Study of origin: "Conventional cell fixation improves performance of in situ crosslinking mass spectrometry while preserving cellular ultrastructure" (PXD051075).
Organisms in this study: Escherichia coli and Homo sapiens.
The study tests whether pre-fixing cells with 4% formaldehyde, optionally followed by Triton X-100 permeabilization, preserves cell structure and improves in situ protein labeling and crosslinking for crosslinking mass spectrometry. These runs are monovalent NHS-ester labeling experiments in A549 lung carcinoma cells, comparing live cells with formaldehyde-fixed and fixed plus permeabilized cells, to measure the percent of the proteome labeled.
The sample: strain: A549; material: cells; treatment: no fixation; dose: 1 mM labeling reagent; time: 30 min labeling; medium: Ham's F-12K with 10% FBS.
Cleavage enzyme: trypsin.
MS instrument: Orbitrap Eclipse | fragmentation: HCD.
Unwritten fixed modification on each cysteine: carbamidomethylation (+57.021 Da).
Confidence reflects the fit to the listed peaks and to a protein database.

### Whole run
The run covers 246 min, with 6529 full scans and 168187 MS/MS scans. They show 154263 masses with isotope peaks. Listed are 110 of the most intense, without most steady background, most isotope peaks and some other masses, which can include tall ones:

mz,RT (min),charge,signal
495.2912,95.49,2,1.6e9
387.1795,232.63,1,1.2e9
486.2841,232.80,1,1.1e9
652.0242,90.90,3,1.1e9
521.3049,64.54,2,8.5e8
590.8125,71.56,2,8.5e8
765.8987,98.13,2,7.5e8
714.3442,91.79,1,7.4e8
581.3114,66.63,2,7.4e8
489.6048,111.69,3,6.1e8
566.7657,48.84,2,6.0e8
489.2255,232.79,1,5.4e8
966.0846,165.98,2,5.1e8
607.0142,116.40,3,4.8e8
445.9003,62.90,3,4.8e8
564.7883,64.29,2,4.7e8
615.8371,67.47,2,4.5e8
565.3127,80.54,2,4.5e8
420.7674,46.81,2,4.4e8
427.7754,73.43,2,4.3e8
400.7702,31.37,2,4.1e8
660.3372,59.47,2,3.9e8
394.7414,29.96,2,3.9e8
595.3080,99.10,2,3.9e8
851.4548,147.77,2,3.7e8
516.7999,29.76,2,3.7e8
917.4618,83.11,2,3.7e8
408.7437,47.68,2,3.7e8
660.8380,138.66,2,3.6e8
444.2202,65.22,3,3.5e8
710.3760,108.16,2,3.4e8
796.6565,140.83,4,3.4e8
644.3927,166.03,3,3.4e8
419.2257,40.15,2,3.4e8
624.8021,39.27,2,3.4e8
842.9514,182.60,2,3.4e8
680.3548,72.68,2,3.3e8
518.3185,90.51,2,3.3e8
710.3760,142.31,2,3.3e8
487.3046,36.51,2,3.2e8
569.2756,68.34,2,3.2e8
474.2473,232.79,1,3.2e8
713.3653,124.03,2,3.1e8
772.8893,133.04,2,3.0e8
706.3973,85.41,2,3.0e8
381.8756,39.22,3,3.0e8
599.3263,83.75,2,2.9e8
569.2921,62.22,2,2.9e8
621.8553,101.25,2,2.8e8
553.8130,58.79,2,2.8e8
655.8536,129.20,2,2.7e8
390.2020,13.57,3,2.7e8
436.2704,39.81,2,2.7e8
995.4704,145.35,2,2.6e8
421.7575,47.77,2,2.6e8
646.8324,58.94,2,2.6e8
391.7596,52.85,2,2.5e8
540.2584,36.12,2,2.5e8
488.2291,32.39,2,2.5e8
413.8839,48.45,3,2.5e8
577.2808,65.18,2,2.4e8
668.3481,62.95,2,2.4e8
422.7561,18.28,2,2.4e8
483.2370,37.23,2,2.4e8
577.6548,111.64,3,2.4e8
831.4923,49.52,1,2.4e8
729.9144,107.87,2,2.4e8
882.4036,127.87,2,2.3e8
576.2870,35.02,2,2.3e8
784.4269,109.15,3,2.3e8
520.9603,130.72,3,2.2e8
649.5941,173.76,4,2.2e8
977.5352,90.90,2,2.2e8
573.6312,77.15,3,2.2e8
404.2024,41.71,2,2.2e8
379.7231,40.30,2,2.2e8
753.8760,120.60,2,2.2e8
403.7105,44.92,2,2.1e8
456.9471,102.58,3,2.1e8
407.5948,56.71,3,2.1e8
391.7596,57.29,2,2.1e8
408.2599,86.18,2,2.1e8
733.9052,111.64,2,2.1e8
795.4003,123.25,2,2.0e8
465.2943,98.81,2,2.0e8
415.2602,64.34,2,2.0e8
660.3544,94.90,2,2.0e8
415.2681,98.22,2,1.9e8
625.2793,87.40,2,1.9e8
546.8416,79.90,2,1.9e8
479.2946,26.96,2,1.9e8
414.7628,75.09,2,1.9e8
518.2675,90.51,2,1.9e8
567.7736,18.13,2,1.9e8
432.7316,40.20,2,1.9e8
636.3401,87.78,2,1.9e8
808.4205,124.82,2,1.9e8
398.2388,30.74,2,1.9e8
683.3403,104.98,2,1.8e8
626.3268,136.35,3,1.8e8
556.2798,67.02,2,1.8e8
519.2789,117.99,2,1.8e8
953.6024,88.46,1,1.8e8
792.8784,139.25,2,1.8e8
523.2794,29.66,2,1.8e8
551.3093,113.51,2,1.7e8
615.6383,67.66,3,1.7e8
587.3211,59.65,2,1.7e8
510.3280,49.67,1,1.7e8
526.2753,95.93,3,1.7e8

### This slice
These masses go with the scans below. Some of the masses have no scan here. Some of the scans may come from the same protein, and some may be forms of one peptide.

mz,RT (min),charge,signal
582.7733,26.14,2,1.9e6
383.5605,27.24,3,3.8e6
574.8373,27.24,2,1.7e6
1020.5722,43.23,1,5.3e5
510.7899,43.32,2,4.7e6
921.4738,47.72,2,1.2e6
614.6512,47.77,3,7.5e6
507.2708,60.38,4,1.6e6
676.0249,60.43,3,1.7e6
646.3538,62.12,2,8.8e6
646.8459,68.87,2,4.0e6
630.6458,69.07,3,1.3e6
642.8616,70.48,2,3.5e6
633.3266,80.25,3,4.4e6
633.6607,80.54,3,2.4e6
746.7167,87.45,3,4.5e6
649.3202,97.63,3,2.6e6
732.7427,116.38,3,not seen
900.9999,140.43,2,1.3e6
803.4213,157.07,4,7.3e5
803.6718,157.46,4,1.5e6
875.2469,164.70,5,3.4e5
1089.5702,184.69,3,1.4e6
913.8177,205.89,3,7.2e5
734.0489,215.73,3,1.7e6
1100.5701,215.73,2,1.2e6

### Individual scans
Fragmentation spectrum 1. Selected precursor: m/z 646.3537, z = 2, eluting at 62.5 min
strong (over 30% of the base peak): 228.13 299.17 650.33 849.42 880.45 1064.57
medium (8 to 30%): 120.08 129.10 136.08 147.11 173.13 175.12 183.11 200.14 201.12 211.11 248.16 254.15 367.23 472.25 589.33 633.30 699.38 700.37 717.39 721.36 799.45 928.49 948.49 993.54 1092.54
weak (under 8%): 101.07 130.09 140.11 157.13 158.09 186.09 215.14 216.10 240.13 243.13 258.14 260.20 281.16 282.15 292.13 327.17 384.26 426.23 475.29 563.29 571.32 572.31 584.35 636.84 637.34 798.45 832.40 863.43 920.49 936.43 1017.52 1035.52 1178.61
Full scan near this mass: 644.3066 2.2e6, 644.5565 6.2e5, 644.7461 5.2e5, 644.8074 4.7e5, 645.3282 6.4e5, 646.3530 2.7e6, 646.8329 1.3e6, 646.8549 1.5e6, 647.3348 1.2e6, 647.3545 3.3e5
Ranked matches:
1. LNAIYQNNLTK 0.99
Explained peaks: 101.07 = imm Q | 129.10 = y1-H2O | 130.09 = y1-NH3 | 136.08 = imm Y | 147.11 = y1 | 158.09 = int NA-CO | 186.09 = int NA | 200.14 = a2 | 211.11 = b2-NH3 | 215.14 = int LT | 228.13 = b2 | 248.16 = y2 | 281.16 = b3-H2O | 282.15 = b3-NH3 | 292.13 = int YQ | 299.17 = b3 | 475.29 = y4 | 571.32 = y5-H2O | 589.33 = y5 | 699.38 = y6-H2O | 717.39 = y6 | 863.43 = y7-NH3 | 880.45 = y7 | 993.54 = y8 | 1064.57 = y9 | 1178.61 = y10

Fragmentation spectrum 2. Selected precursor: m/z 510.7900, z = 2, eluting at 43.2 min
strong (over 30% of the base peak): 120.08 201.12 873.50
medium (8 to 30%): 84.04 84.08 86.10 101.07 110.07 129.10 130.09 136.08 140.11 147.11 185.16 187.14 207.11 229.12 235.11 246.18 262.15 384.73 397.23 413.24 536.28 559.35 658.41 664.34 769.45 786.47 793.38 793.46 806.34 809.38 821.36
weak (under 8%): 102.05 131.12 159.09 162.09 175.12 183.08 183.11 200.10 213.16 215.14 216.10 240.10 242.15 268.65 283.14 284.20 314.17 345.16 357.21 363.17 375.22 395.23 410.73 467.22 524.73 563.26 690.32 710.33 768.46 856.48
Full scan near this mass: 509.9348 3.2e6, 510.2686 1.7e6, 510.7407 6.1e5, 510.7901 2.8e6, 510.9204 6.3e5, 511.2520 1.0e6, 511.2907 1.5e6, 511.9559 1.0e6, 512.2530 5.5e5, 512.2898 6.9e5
Ranked matches:
1. FSQVK[Propionyl]EVK 0.90
Explained peaks: 84.04 = imm E-H2O | 84.08 = imm K-NH3 | 101.07 = imm Q | 102.05 = imm E | 120.08 = imm F | 129.10 = y1-H2O | 130.09 = y1-NH3 | 147.11 = y1 | 201.12 = int EV-CO | 207.11 = a2 | 216.10 = int SQ | 229.12 = int EV | 235.11 = b2 | 246.18 = y2 | 284.20 = int VK[Propionyl] | 314.17 = int K[Propionyl]E | 345.16 = b3-H2O | 357.21 = y3-H2O | 363.17 = b3 | 375.22 = y3 | 384.73 = y6-H2O(2+) | 395.23 = int VK[Propionyl]E-H2O | 413.24 = int VK[Propionyl]E | 559.35 = y4 | 658.41 = y5 | 768.46 = y6-H2O | 769.45 = y6-NH3 | 786.47 = y6 | 856.48 = y7-NH3 | 873.50 = y7

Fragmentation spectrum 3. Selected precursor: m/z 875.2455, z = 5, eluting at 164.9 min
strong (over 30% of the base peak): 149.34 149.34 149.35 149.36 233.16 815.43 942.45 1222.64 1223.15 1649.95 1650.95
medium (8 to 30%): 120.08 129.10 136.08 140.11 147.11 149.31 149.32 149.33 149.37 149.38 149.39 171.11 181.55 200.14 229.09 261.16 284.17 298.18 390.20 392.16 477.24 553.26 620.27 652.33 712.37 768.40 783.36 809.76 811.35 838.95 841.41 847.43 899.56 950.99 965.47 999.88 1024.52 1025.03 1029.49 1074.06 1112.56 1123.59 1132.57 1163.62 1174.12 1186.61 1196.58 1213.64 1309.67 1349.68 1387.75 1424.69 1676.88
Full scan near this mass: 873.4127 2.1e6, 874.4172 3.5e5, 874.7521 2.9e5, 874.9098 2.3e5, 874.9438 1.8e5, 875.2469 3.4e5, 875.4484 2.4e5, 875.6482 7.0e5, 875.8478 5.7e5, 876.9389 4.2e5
Ranked matches:
1. LFEYKEDSK[Propionyl]LDYNNIPTVVFSHPPIGTVGLTEDEAIHK 0.55
2. LFEYK[Propionyl]EDSKLDYNNIPTVVFSHPPIGTVGLTEDEAIHK 0.35
The site of the modification is ambiguous.
Explained peaks for the first candidate: 120.08 = imm F | 129.10 = y1-H2O | 136.08 = imm Y | 147.11 = y1 | 233.16 = a2 | 261.16 = b2 | 284.17 = y2 | 298.18 = int PTV | 390.20 = b3 | 392.16 = int YNN | 553.26 = b4 | 712.37 = y6 | 815.43 = y23(3+) | 838.95 = y16(2+) | 841.41 = y7 | 942.45 = y8 | 950.99 = y18(2+) | 1024.52 = y19(2+) | 1025.03 = y19(2+) M+1 | 1074.06 = y20(2+) | 1112.56 = y10 | 1123.59 = y21(2+) | 1174.12 = y22(2+) | 1196.58 = b9 | 1213.64 = y23-H2O(2+) | 1222.64 = y23(2+) | 1223.15 = y23(2+) M+1 | 1309.67 = b10 | 1424.69 = b11 | 1676.88 = y16

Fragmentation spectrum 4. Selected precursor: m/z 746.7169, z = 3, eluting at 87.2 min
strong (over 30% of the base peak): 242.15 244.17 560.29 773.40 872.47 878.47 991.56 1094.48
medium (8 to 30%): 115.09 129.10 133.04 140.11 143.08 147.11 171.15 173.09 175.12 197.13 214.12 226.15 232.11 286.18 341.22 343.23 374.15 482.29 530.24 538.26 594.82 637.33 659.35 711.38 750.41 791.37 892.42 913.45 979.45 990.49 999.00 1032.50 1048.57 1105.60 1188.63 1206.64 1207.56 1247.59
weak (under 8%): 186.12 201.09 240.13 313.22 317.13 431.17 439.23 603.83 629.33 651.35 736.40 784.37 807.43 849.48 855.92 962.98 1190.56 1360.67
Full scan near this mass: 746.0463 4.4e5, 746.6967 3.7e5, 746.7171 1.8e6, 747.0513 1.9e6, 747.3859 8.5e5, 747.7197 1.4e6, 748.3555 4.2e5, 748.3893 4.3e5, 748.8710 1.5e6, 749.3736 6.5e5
Ranked matches:
1. AAVVESHK[Propionyl]LGGTCVNVGCVPK 0.90
Explained peaks: 115.09 = a2 | 129.10 = y1-H2O | 133.04 = imm C(cam) | 143.08 = b2 | 147.11 = y1 | 186.12 = int VN-CO | 197.13 = int VP | 214.12 = int VN | 226.15 = y2-H2O | 242.15 = b3 | 244.17 = y2 | 313.22 = a4 | 317.13 = int VGC | 341.22 = b4 | 343.23 = y3 | 374.15 = int CVN | 431.17 = int NVGC | 538.26 = int ESHK[Propionyl] | 560.29 = y5 | 594.82 = b12-H2O(2+) | 659.35 = y6 | 773.40 = y7 | 872.47 = y8 | 878.47 = b8 | 990.49 = y18-NH3(2+) | 991.56 = b9 | 999.00 = y18(2+) | 1032.50 = y9 | 1048.57 = b10 | 1105.60 = b11 | 1188.63 = b12-H2O | 1190.56 = y11 | 1206.64 = b12 | 1247.59 = y12 | 1360.67 = y13

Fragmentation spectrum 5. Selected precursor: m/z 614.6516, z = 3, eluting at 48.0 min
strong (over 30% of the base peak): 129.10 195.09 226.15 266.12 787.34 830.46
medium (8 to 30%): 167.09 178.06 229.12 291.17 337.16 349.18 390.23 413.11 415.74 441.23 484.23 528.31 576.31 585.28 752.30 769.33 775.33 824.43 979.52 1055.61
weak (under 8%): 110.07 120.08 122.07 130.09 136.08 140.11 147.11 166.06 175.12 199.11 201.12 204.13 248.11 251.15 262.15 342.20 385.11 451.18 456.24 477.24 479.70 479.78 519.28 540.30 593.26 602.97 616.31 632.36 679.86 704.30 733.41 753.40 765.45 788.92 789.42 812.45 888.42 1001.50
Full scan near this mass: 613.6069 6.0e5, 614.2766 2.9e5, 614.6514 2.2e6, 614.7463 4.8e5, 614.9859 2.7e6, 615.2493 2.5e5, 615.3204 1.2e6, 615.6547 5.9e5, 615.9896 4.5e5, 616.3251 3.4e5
Ranked matches:
1. GHAAFTSDPKPTIEVSGK 0.99
Explained peaks: 110.07 = imm H | 120.08 = imm F | 129.10 = y1-H2O | 130.09 = y1-NH3 | 147.11 = y1 | 167.09 = a2 | 195.09 = b2 | 199.11 = int PT | 201.12 = int EV-CO | 204.13 = y2 | 226.15 = int PK | 229.12 = int EV | 248.11 = b3-H2O | 266.12 = b3 | 291.17 = y3 | 337.16 = b4 | 342.20 = int IEV | 390.23 = y4 | 415.74 = y8(2+) | 441.23 = int PTIE | 451.18 = int FTSD | 456.24 = a5 | 479.78 = y9(2+) | 484.23 = b5 | 519.28 = y5 | 528.31 = y10(2+) | 540.30 = int PTIEV | 585.28 = b6 | 632.36 = y6 | 679.86 = y13(2+) | 733.41 = y7 | 753.40 = y14(2+) | 769.33 = b8-H2O | 787.34 = b8 | 788.92 = y15(2+) | 789.42 = y15(2+) M+1 | 812.45 = y8-H2O | 824.43 = y16(2+) | 830.46 = y8 | 1055.61 = y10

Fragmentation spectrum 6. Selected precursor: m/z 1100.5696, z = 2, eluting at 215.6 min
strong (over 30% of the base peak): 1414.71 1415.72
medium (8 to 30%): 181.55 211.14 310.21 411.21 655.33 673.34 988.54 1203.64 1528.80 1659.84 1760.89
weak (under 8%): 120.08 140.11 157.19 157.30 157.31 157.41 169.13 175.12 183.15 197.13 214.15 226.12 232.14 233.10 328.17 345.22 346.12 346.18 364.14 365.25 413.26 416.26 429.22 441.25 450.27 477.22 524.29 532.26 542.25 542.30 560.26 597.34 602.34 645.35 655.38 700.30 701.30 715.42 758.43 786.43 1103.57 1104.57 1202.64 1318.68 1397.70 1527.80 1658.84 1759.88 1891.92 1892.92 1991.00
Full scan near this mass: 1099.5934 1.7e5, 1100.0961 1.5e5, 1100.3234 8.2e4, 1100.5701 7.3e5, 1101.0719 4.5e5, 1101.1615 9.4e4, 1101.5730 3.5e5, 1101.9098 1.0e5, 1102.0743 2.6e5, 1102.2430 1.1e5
Ranked matches:
1. LPVMTMIPDVDCLLWAIGR 0.99
Explained peaks: 175.12 = y1 | 183.15 = a2 | 211.14 = b2 | 232.14 = y2 | 310.21 = b3 | 328.17 = int PVM | 345.22 = y3 | 346.12 = int MTM-H2O | 346.18 = int TMI | 364.14 = int MTM | 413.26 = a4 | 416.26 = y4 | 429.22 = int PVMT | 441.25 = b4 | 477.22 = int MTMI | 524.29 = b5-H2O | 542.30 = b5 | 560.26 = int PVMTM | 602.34 = y5 | 645.35 = a6 | 655.33 = b6-H2O | 673.34 = b6 | 700.30 = int PDVDCL | 715.42 = y6 | 758.43 = a7 | 786.43 = b7 | 988.54 = y8 | 1103.57 = y9 | 1104.57 = y9 M+1 | 1202.64 = y10 | 1414.71 = y12 | 1527.80 = y13 | 1658.84 = y14 | 1759.88 = y15

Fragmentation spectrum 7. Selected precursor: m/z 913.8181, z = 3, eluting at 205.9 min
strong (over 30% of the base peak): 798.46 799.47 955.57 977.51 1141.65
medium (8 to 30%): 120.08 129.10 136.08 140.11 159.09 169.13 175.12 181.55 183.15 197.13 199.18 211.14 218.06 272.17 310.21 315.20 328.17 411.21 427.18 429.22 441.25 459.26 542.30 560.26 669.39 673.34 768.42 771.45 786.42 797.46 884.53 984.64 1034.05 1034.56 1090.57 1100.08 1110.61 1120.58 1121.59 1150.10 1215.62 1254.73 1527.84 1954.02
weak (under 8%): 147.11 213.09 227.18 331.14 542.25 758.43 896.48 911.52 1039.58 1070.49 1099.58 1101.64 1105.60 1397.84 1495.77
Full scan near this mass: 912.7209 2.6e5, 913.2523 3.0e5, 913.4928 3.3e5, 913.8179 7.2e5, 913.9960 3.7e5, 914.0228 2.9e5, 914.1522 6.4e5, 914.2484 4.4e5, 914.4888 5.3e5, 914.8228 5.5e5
Compared with scan 6, the neutral mass is about 539.31 Da heavier. Recurring here: scan 6's b2, b3, b4, b5, b6 and b7. Shifted by that mass: scan 6's y2 to 771.45 (y7 here), y3 to 884.53 (y8 here), y4 to 955.57 (y9 here), y5 to 1141.65 (y10 here), y6 to 1254.73 (y11 here).
Ranked matches:
1. LPVMTMIPDVDCLLWAIGRVPNTK 0.99
Explained peaks: 129.10 = y1-H2O | 147.11 = y1 | 159.09 = imm W | 169.13 = int PV-CO | 183.15 = a2 | 197.13 = int PV | 199.18 = int LL-CO | 211.14 = b2 | 213.09 = int PD | 227.18 = int LL | 310.21 = b3 | 328.17 = int PVM | 427.18 = int PDVD | 429.22 = int PVMT | 441.25 = b4 | 459.26 = y4 | 542.30 = b5 | 560.26 = int PVMTM | 673.34 = b6 | 758.43 = a7 | 768.42 = b7-H2O | 771.45 = y7 | 786.42 = b7 | 884.53 = y8 | 955.57 = y9 | 977.51 = y17(2+) | 1034.05 = y18(2+) | 1034.56 = y18(2+) M+1 | 1090.57 = y19-H2O(2+) | 1099.58 = y19(2+) | 1100.08 = y19(2+) M+1 | 1141.65 = y10 | 1150.10 = y20(2+) | 1215.62 = y21(2+) | 1254.73 = y11 | 1527.84 = y13 | 1954.02 = y17

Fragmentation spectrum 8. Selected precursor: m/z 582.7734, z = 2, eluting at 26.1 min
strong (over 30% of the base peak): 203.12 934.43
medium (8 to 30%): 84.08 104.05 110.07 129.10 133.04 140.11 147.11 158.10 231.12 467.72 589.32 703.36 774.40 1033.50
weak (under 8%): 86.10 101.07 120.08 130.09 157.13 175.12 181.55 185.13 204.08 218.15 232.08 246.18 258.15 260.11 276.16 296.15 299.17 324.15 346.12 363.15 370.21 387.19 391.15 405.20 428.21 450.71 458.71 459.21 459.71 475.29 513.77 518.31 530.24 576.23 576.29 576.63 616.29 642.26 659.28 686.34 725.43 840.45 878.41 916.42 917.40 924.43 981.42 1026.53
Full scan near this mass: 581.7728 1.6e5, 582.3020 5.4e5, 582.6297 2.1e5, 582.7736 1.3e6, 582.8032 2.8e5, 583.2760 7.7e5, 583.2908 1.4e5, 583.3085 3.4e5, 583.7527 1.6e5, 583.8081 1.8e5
Ranked matches:
1. MVCANK[Propionyl]EEK 0.90
Explained peaks: 84.08 = imm K-NH3 | 104.05 = imm M | 129.10 = y1-H2O | 130.09 = y1-NH3 | 133.04 = imm C(cam) | 147.11 = y1 | 203.12 = a2 | 204.08 = int CA-CO | 231.12 = b2 | 232.08 = int CA | 258.15 = y2-H2O | 260.11 = int VC | 276.16 = y2 | 299.17 = int NK[Propionyl] | 346.12 = int CAN | 370.21 = int ANK[Propionyl] | 387.19 = y3-H2O | 391.15 = b3 | 405.20 = y3 | 428.21 = int NK[Propionyl]E | 458.71 = y7-H2O(2+) | 459.21 = y7-NH3(2+) | 467.72 = y7(2+) | 530.24 = int CANK[Propionyl] | 576.23 = b5 | 589.32 = y4 | 686.34 = y5-NH3 | 703.36 = y5 | 774.40 = y6 | 916.42 = y7-H2O | 917.40 = y7-NH3 | 934.43 = y7 | 1033.50 = y8

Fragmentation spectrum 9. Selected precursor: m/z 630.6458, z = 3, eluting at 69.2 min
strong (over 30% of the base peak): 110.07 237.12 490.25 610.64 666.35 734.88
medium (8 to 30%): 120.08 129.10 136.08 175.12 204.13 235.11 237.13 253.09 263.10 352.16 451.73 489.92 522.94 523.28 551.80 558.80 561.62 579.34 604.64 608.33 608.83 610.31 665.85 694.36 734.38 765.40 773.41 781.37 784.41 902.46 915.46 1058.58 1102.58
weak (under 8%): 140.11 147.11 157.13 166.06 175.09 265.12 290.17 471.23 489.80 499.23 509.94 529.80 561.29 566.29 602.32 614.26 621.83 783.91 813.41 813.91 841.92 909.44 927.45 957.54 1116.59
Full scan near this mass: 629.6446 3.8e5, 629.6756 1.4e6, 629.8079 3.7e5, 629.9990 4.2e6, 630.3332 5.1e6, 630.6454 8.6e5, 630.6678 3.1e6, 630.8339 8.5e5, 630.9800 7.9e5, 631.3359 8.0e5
Ranked matches:
1. TYSTSFTPMYHAVTKR 0.90
Explained peaks: 110.07 = imm H | 120.08 = imm F | 136.08 = imm Y | 175.12 = y1 | 237.12 = a2 | 265.12 = b2 | 551.80 = y9(2+) | 602.32 = y10(2+) | 813.41 = y14(2+) | 813.91 = y14(2+) M+1 | 1102.58 = y9

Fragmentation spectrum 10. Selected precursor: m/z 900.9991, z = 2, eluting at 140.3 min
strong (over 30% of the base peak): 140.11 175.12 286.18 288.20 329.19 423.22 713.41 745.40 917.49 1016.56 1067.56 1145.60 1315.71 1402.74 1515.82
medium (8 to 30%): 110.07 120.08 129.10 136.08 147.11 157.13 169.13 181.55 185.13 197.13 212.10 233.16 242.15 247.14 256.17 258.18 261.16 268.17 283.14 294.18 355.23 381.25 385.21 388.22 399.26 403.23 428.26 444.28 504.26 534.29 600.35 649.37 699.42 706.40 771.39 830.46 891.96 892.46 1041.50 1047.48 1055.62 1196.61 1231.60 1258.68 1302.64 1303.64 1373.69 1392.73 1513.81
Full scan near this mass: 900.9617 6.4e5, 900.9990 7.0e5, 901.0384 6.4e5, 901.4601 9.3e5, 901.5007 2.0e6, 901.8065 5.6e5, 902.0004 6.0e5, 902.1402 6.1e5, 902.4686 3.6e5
Ranked matches:
1. K[Propionyl]TLSGLEVSMVTAVPGR 0.80
2. [Propionyl]-KTLSGLEVSMVTAVPGR 0.10
The site of the modification is ambiguous.
Explained peaks for the first candidate: 157.13 = a1 | 169.13 = int VP-CO | 175.12 = y1 | 197.13 = int VP | 258.18 = a2 | 268.17 = b2-H2O | 286.18 = b2 | 329.19 = y3 | 381.25 = b3-H2O | 399.26 = b3 | 428.26 = y4 | 600.35 = y6 | 699.42 = y7 | 830.46 = y8 | 917.49 = y9 | 1016.56 = y10 | 1145.60 = y11 | 1258.68 = y12 | 1315.71 = y13 | 1402.74 = y14 | 1515.82 = y15

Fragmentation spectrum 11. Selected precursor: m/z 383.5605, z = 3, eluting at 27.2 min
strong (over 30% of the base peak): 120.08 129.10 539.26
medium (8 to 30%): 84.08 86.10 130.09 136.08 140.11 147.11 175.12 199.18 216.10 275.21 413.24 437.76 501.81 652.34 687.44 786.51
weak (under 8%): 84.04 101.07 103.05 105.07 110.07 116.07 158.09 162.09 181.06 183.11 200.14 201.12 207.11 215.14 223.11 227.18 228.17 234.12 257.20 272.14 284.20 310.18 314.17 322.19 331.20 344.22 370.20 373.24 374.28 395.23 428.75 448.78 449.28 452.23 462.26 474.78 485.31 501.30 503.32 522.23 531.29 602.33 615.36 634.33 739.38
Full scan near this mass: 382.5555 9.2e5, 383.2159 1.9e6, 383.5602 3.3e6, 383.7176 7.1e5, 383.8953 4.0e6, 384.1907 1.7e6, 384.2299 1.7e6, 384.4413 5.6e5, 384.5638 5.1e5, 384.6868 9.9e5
Relative to scan 2, the neutral mass is about 128.09 Da heavier. The peaks in common include that scan's y1. Moved by the same mass: that scan's y2 to 374.28 (y3 here), y3 to 503.32 (y4 here), y4 to 687.44 (y5 here), y5 to 786.51 (y6 here).
Ranked matches:
1. FSQVK[Propionyl]EVKK 0.90
Explained peaks: 84.04 = imm E-H2O | 84.08 = imm K-NH3 | 101.07 = imm Q | 120.08 = imm F | 129.10 = y1-H2O | 130.09 = y1-NH3 | 147.11 = y1 | 207.11 = a2 | 257.20 = y2-H2O | 275.21 = y2 | 344.22 = y5(2+) | 374.28 = y3 | 395.23 = int VK[Propionyl]E-H2O | 413.24 = int VK[Propionyl]E | 448.78 = y7-H2O(2+) | 449.28 = y7-NH3(2+) | 485.31 = y4-H2O | 501.30 = y8(2+) | 503.32 = y4 | 687.44 = y5 | 786.51 = y6

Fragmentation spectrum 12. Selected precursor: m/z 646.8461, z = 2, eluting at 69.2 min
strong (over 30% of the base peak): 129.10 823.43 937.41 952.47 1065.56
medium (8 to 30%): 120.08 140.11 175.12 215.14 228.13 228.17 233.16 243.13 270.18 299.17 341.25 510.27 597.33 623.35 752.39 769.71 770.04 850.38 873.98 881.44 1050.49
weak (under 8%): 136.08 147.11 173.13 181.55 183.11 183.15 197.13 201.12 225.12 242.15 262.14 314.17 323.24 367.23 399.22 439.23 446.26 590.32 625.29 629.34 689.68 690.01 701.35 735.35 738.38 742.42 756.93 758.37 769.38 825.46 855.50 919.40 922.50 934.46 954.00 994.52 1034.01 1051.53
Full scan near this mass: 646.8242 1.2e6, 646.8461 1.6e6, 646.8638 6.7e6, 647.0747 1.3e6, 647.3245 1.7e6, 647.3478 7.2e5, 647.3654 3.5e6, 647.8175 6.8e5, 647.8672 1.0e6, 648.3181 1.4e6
Relative to scan 1, this peptide measures about 0.98 Da heavier. The peaks in common include that scan's b2, b3 and y1. Shifted by that mass: that scan's y5 to 590.32, y7 to 881.44, y8 to 994.52, y9 to 1065.56.
Ranked matches:
1. LNAIYQN[Deamidated]NLTK 0.55
2. LNAIYQNN[Deamidated]LTK 0.40
The site of the modification is ambiguous.
Explained peaks for the first candidate: 129.10 = y1-H2O | 136.08 = imm Y | 147.11 = y1 | 228.13 = b2 | 299.17 = b3 | 590.32 = y5 | 701.35 = y6-NH3 | 881.44 = y7 | 994.52 = y8 | 1065.56 = y9

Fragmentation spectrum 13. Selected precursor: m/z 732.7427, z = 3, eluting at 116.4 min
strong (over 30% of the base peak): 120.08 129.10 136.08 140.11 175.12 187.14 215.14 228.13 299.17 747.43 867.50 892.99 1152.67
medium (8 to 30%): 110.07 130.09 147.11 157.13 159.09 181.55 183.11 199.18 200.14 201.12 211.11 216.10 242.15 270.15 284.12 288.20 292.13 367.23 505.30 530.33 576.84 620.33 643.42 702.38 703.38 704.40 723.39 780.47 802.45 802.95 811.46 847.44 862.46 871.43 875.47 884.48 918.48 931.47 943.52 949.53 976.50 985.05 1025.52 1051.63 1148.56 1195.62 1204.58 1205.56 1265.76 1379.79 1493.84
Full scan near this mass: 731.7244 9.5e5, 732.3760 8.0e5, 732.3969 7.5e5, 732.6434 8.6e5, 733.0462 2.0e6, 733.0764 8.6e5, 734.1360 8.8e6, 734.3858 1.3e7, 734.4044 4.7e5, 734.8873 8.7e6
Compared with scan 1, this peptide measures about 904.51 Da heavier. The peaks in common include that scan's b2 and b3. Shifted by that mass: that scan's y1 to 1051.63 (y8 here), y2 to 1152.67 (y9 here), y4 to 1379.79 (y11 here), y5 to 1493.84 (y12 here).
Ranked matches:
1. LNAIYQNNLTK[Propionyl]SHIEIIR 0.90
Explained peaks: 110.07 = imm H | 136.08 = imm Y | 175.12 = y1 | 187.14 = int LT-CO | 200.14 = a2 | 211.11 = b2-NH3 | 215.14 = int LT | 228.13 = b2 | 288.20 = y2 | 292.13 = int YQ | 299.17 = b3 | 530.33 = y4 | 576.84 = y9(2+) | 643.42 = y5 | 703.38 = b6 | 747.43 = y12(2+) | 780.47 = y6 | 802.45 = y13-H2O(2+) | 802.95 = y13-NH3(2+) | 811.46 = y13(2+) | 867.50 = y7 | 884.48 = y14-NH3(2+) | 892.99 = y14(2+) | 931.47 = b8 | 949.53 = y15(2+) | 985.05 = y16(2+) | 1051.63 = y8 | 1152.67 = y9 | 1265.76 = y10 | 1379.79 = y11 | 1493.84 = y12

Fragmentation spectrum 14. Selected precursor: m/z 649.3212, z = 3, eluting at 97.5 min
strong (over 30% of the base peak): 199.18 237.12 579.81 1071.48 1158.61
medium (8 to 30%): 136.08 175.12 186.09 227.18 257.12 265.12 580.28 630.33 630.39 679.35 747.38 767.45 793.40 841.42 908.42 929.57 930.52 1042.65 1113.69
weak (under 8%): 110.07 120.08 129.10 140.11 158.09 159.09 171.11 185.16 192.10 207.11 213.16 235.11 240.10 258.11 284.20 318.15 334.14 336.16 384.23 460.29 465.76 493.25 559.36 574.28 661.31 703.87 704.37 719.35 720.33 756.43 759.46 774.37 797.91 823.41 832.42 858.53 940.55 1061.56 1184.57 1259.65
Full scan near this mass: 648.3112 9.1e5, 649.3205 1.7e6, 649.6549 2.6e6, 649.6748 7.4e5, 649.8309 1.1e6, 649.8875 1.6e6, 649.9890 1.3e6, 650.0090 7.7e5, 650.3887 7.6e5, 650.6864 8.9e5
Relative to scan 9, the neutral mass is about 56.03 Da heavier. Recurring here: scan 9's b2 and y1. Shifted by that mass, divided by the ion's charge: that scan's y9 to 1158.61, y9(2+) to 579.81, y10(2+) to 630.33, y14(2+) to 841.42.
Ranked matches:
1. TYSTSFTPMYHAVTK[Propionyl]R 0.85
Explained peaks: 110.07 = imm H | 120.08 = imm F | 136.08 = imm Y | 158.09 = y1-NH3 | 171.11 = int AV | 175.12 = y1 | 207.11 = int SF-CO | 235.11 = int SF | 237.12 = a2 | 265.12 = b2 | 318.15 = int TSF-H2O | 334.14 = b3-H2O | 336.16 = int TSF | 384.23 = y6(2+) | 460.29 = y3 | 465.76 = y7(2+) | 559.36 = y4 | 579.81 = y9(2+) | 630.33 = y10(2+) | 630.39 = y5 | 703.87 = y11(2+) | 704.37 = y11(2+) M+1 | 747.38 = y12(2+) | 767.45 = y6 | 797.91 = y13(2+) | 832.42 = y14-H2O(2+) | 841.42 = y14(2+) | 930.52 = y7 | 1061.56 = y8 | 1158.61 = y9 | 1259.65 = y10

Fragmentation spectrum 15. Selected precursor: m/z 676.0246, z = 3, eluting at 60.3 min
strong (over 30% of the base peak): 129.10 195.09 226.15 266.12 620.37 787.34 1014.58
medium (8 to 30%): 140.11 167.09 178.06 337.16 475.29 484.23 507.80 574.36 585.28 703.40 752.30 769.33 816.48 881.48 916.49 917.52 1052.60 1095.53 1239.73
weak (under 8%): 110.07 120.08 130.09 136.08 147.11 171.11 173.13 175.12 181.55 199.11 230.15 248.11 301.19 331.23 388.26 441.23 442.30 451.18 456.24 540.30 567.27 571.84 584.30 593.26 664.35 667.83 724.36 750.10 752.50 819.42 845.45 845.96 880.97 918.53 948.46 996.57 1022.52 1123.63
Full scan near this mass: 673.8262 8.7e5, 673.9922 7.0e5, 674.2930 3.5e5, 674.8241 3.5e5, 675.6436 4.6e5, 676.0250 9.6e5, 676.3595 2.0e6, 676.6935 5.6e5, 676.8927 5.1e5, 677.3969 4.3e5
Relative to scan 5, this peptide measures about 184.12 Da heavier. Shared peaks include scan 5's b2, b3, b4, b5, b6, b8 and y1. Shifted by that mass: that scan's y2 to 388.26 (y3 here), y3 to 475.29 (y4 here), y4 to 574.36 (y5 here), y5 to 703.40 (y6 here), y6 to 816.48 (y7 here).
Ranked matches:
1. GHAAFTSDPKPTIEVSGK[Propionyl]K 0.90
Explained peaks: 110.07 = imm H | 120.08 = imm F | 129.10 = y1-H2O | 130.09 = y1-NH3 | 147.11 = y1 | 167.09 = a2 | 171.11 = int PT-CO | 195.09 = b2 | 199.11 = int PT | 226.15 = int PK | 248.11 = b3-H2O | 266.12 = b3 | 331.23 = y2 | 337.16 = b4 | 388.26 = y3 | 441.23 = int PTIE | 451.18 = int FTSD | 456.24 = a5 | 475.29 = y4 | 484.23 = b5 | 507.80 = y9(2+) | 540.30 = int PTIEV | 567.27 = b6-H2O | 571.84 = y10(2+) | 574.36 = y5 | 585.28 = b6 | 620.37 = y11(2+) | 703.40 = y6 | 769.33 = b8-H2O | 787.34 = b8 | 816.48 = y7 | 845.45 = y15(2+) | 845.96 = y15(2+) M+1 | 880.97 = y16(2+) | 881.48 = y16(2+) M+1 | 916.49 = y17(2+) | 996.57 = y9-H2O | 1014.58 = y9 | 1239.73 = y11

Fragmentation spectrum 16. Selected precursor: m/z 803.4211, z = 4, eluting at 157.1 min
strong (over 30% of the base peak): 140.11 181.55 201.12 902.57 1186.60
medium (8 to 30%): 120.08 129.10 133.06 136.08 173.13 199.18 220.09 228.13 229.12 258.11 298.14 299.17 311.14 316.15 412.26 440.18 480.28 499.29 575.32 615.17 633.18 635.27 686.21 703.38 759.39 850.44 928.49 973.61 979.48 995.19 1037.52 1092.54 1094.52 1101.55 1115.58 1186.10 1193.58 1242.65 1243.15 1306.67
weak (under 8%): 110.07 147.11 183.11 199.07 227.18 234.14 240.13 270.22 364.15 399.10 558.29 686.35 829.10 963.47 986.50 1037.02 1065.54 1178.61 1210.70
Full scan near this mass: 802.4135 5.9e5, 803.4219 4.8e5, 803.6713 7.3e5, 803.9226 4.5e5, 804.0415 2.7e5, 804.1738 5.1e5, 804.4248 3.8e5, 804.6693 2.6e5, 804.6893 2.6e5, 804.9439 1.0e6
Ranked matches:
1. DLSLNK[Propionyl]LGIQTDDKGHIIVDEFQNTNVK 0.90
Explained peaks: 110.07 = imm H | 120.08 = imm F | 129.10 = y1-H2O | 147.11 = y1 | 201.12 = a2 | 229.12 = b2 | 298.14 = b3-H2O | 299.17 = int GIQ | 316.15 = b3 | 412.26 = int LNK[Propionyl] | 499.29 = int SLNK[Propionyl] | 558.29 = y5-NH3 | 575.32 = y5 | 686.35 = y6-NH3 | 703.38 = y6 | 850.44 = y7 | 979.48 = y8 | 986.50 = y17(2+) | 1037.02 = y18(2+) | 1037.52 = y18(2+) M+1 | 1094.52 = y9 | 1186.10 = y21(2+) | 1186.60 = y21(2+) M+1 | 1193.58 = y10 | 1242.65 = y22(2+) | 1243.15 = y22(2+) M+1 | 1306.67 = y11

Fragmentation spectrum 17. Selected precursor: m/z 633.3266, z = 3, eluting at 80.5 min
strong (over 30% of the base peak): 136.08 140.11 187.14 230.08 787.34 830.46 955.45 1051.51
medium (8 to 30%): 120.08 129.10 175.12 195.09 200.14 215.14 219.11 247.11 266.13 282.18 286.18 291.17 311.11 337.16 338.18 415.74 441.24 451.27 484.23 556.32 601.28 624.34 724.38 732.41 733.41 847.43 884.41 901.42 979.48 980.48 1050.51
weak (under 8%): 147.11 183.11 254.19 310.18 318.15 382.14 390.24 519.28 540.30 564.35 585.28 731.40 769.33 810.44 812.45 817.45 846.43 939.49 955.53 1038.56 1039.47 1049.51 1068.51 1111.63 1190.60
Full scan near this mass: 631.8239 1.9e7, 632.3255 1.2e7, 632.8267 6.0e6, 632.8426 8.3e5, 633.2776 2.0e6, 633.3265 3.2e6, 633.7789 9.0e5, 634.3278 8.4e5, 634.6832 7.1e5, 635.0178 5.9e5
Against scan 5, the neutral mass is about 56.02 Da heavier. The peaks in common include scan 5's b8, y1, y3, y4, y5, y7, y8 and y8(2+). Moved by the same mass, divided by the ion's charge: scan 5's y10 to 1111.63, y10(2+) to 556.32.
Ranked matches:
1. GHAAFTSDPK[Propionyl]PTIEVSGK 0.90
Explained peaks: 120.08 = imm F | 129.10 = y1-H2O | 147.11 = y1 | 195.09 = b2 | 266.13 = b3 | 291.17 = y3 | 337.16 = b4 | 390.24 = y4 | 415.74 = y8(2+) | 441.24 = int PTIE | 484.23 = b5 | 519.28 = y5 | 540.30 = int PTIEV | 556.32 = y10(2+) | 585.28 = b6 | 733.41 = y7 | 769.33 = b8-H2O | 787.34 = b8 | 812.45 = y8-H2O | 830.46 = y8 | 1068.51 = b10 | 1111.63 = y10

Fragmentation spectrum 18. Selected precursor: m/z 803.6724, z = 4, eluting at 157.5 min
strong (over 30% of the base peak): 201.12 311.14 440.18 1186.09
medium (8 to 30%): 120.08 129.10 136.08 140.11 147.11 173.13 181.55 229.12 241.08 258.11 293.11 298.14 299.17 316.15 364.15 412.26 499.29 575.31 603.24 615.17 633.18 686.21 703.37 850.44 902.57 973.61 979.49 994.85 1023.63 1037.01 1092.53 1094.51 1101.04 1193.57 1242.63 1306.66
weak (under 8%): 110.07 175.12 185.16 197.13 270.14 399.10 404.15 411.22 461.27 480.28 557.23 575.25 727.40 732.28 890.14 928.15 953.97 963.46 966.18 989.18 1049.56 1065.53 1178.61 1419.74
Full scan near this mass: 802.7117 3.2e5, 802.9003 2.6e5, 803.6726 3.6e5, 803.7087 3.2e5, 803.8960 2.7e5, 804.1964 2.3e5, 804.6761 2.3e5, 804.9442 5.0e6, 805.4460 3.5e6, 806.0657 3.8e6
Ranked matches:
1. DLSLNK[Propionyl]LGIQTDDKGHIIVDEFQNTNVK selected as M+1 0.90
Explained peaks: 110.07 = imm H | 120.08 = imm F | 129.10 = y1-H2O | 147.11 = y1 | 201.12 = a2 | 229.12 = b2 | 298.14 = b3-H2O | 299.17 = int NK[Propionyl] | 316.15 = b3 | 411.22 = b4-H2O | 412.26 = int LNK[Propionyl] | 461.27 = y4 | 499.29 = int SLNK[Propionyl] | 575.31 = y5 | 703.37 = y6 | 727.40 = b6 | 850.44 = y7 | 890.14 = y23(3+) | 928.15 = y24(3+) | 979.49 = y8 | 994.85 = y26(3+) | 1037.01 = y18(2+) | 1092.53 = y19-NH3(2+) | 1094.51 = y9 | 1101.04 = y19(2+) | 1186.09 = y21(2+) | 1193.57 = y10 | 1242.63 = y22(2+) | 1306.66 = y11 | 1419.74 = y12

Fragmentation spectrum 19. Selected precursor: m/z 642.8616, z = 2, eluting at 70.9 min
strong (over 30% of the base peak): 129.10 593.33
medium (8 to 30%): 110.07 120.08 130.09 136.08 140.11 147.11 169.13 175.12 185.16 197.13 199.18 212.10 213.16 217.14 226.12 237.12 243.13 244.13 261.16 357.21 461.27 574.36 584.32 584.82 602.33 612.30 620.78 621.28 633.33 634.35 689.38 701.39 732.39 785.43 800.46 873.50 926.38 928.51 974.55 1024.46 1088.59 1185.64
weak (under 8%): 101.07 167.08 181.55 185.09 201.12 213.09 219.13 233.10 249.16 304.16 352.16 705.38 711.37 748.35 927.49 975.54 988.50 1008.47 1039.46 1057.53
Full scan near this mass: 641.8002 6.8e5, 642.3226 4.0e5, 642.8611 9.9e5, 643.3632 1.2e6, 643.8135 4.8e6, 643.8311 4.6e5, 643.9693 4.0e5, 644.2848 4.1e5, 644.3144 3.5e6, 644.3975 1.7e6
Ranked matches:
1. VPNTK[Propionyl]DLSLNK 0.90
Explained peaks: 129.10 = y1-H2O | 130.09 = y1-NH3 | 147.11 = y1 | 169.13 = a2 | 197.13 = b2 | 201.12 = int LS | 212.10 = int PN | 244.13 = y2-NH3 | 261.16 = y2 | 357.21 = y3-NH3 | 461.27 = y4 | 574.36 = y5 | 584.32 = y10-H2O(2+) | 584.82 = y10-NH3(2+) | 593.33 = y10(2+) | 612.30 = int PNTK[Propionyl]D | 634.35 = parent-NH3(2+) | 689.38 = y6 | 711.37 = b6 | 873.50 = y7 | 974.55 = y8 | 1088.59 = y9 | 1185.64 = y10

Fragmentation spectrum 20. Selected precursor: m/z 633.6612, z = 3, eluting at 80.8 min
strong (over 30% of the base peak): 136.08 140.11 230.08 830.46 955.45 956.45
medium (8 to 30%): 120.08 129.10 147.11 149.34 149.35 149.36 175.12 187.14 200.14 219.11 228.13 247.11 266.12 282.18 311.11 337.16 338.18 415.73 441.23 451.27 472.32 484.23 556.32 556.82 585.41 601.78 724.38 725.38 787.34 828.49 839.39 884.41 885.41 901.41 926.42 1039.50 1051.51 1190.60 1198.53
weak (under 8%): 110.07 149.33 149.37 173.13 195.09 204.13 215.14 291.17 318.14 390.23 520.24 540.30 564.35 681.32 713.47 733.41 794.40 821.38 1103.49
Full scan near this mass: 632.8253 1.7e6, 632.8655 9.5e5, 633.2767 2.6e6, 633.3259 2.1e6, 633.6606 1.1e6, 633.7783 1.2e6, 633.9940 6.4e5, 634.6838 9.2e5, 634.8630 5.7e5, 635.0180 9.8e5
Ranked matches:
1. GHAAFTSDPK[Propionyl]PTIEVSGK selected as M+1 0.90
Explained peaks: 110.07 = imm H | 120.08 = imm F | 129.10 = y1-H2O | 147.11 = y1 | 195.09 = b2 | 204.13 = y2 | 266.12 = b3 | 291.17 = y3 | 337.16 = b4 | 390.23 = y4 | 415.73 = y8(2+) | 484.23 = b5 | 556.32 = y10(2+) | 556.82 = y10(2+) M+1 | 733.41 = y7 | 787.34 = b8 | 830.46 = y8

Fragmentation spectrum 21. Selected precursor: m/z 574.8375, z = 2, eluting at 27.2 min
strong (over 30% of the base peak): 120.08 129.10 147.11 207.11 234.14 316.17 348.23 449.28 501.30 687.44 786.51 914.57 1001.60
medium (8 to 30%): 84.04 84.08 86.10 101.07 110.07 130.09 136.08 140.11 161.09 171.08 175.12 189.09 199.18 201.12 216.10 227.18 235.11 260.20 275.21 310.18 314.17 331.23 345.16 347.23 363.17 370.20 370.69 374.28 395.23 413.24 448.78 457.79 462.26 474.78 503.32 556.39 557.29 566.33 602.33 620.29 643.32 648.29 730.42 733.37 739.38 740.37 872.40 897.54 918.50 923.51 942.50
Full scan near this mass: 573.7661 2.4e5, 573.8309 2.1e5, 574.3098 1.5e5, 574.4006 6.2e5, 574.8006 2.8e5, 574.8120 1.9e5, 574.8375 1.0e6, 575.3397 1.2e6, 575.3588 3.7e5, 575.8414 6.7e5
Same neutral mass as scan 11, in a different charge state and at about the same time. The peaks in common include scan 11's y1, y2, y3, y4, y5, y6 and y8(2+).
Ranked matches:
1. FSQVK[Propionyl]EVKK 0.90
Explained peaks: 84.04 = imm E-H2O | 84.08 = imm K-NH3 | 101.07 = imm Q | 120.08 = imm F | 129.10 = y1-H2O | 130.09 = y1-NH3 | 147.11 = y1 | 207.11 = a2 | 216.10 = int SQ | 235.11 = b2 | 275.21 = y2 | 314.17 = int K[Propionyl]E | 345.16 = b3-H2O | 363.17 = b3 | 374.28 = y3 | 395.23 = int VK[Propionyl]E-H2O | 413.24 = int VK[Propionyl]E | 448.78 = y7-H2O(2+) | 449.28 = y7-NH3(2+) | 457.79 = y7(2+) | 501.30 = y8(2+) | 503.32 = y4 | 687.44 = y5 | 786.51 = y6 | 897.54 = y7-NH3 | 914.57 = y7 | 1001.60 = y8

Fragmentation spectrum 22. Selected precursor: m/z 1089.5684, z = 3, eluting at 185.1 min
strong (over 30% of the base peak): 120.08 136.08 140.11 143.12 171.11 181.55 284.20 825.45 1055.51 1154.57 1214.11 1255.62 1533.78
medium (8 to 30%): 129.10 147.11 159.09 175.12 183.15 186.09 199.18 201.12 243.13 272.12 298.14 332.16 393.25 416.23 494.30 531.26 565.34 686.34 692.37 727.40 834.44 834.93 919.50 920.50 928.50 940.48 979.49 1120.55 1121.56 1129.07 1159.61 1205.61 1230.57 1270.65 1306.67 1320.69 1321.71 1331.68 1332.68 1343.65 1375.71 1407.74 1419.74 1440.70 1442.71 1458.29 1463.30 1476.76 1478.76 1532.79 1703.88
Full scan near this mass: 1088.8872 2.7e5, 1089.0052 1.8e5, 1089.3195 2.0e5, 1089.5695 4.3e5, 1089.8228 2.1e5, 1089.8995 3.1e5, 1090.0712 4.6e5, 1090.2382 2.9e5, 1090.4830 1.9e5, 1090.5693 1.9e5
Ranked matches:
1. DLSLNK[Propionyl]LGIQTDDK[Propionyl]GHIIVDEFQNTNVK 0.40
Explained peaks: 120.08 = imm F | 129.10 = y1-H2O | 147.11 = y1 | 201.12 = a2 | 298.14 = b3-H2O | 686.34 = y6-NH3 | 727.40 = b6 | 979.49 = y8 | 1120.55 = y19-NH3(2+) | 1129.07 = y19(2+) | 1205.61 = y21-NH3(2+) | 1214.11 = y21(2+) | 1270.65 = y22(2+) | 1306.67 = y11 | 1419.74 = y12

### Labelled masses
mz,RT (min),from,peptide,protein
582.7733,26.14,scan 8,MVCANK[Propionyl]EEK,GSR
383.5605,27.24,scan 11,FSQVK[Propionyl]EVKK,GSR
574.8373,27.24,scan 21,FSQVK[Propionyl]EVKK,GSR
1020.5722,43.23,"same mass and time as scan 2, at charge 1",FSQVK[Propionyl]EVK,GSR
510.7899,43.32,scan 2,FSQVK[Propionyl]EVK,GSR
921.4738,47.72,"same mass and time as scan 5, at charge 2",GHAAFTSDPKPTIEVSGK,GSR
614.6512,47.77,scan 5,GHAAFTSDPKPTIEVSGK,GSR
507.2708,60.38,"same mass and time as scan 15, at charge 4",GHAAFTSDPKPTIEVSGK[Propionyl]K,GSR
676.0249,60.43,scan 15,GHAAFTSDPKPTIEVSGK[Propionyl]K,GSR
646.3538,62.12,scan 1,LNAIYQNNLTK,GSR
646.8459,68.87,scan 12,LNAIYQN[Deamidated]NLTK (site uncertain),GSR
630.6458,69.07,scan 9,TYSTSFTPMYHAVTKR,GSR
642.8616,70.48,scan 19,VPNTK[Propionyl]DLSLNK,GSR
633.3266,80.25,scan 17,GHAAFTSDPK[Propionyl]PTIEVSGK,GSR
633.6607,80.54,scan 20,GHAAFTSDPK[Propionyl]PTIEVSGK selected as M+1,GSR
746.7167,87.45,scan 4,AAVVESHK[Propionyl]LGGTCVNVGCVPK,GSR
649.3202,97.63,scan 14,TYSTSFTPMYHAVTK[Propionyl]R,GSR
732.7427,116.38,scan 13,LNAIYQNNLTK[Propionyl]SHIEIIR,GSR
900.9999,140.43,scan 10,K[Propionyl]TLSGLEVSMVTAVPGR (site uncertain),GSR
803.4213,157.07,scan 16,DLSLNK[Propionyl]LGIQTDDKGHIIVDEFQNTNVK,GSR
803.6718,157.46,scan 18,DLSLNK[Propionyl]LGIQTDDKGHIIVDEFQNTNVK selected as M+1,GSR
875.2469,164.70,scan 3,LFEYKEDSK[Propionyl]LDYNNIPTVVFSHPPIGTVGLTEDEAIHK (site uncertain),GSR
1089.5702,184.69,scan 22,DLSLNK[Propionyl]LGIQTDDK[Propionyl]GHIIVDEFQNTNVK (only a guess),"GSR, if the peptide is right"
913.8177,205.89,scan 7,LPVMTMIPDVDCLLWAIGRVPNTK,GSR
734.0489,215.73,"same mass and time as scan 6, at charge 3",LPVMTMIPDVDCLLWAIGR,GSR
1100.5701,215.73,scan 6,LPVMTMIPDVDCLLWAIGR,GSR

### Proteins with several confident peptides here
- Scans 1, 2, 3, 4, 5, 6, 7, 8, 9, 10, 11, 12, 13, 14, 15, 16, 17, 18, 19, 20 and 21: 15 peptides of Glutathione reductase, mitochondrial (GSR, P00390). These scans cover residues 90-110, 154-190, 292-368, 397-434, 442-457 and 465-473 of its 522 residues. Scan 22 may belong here too.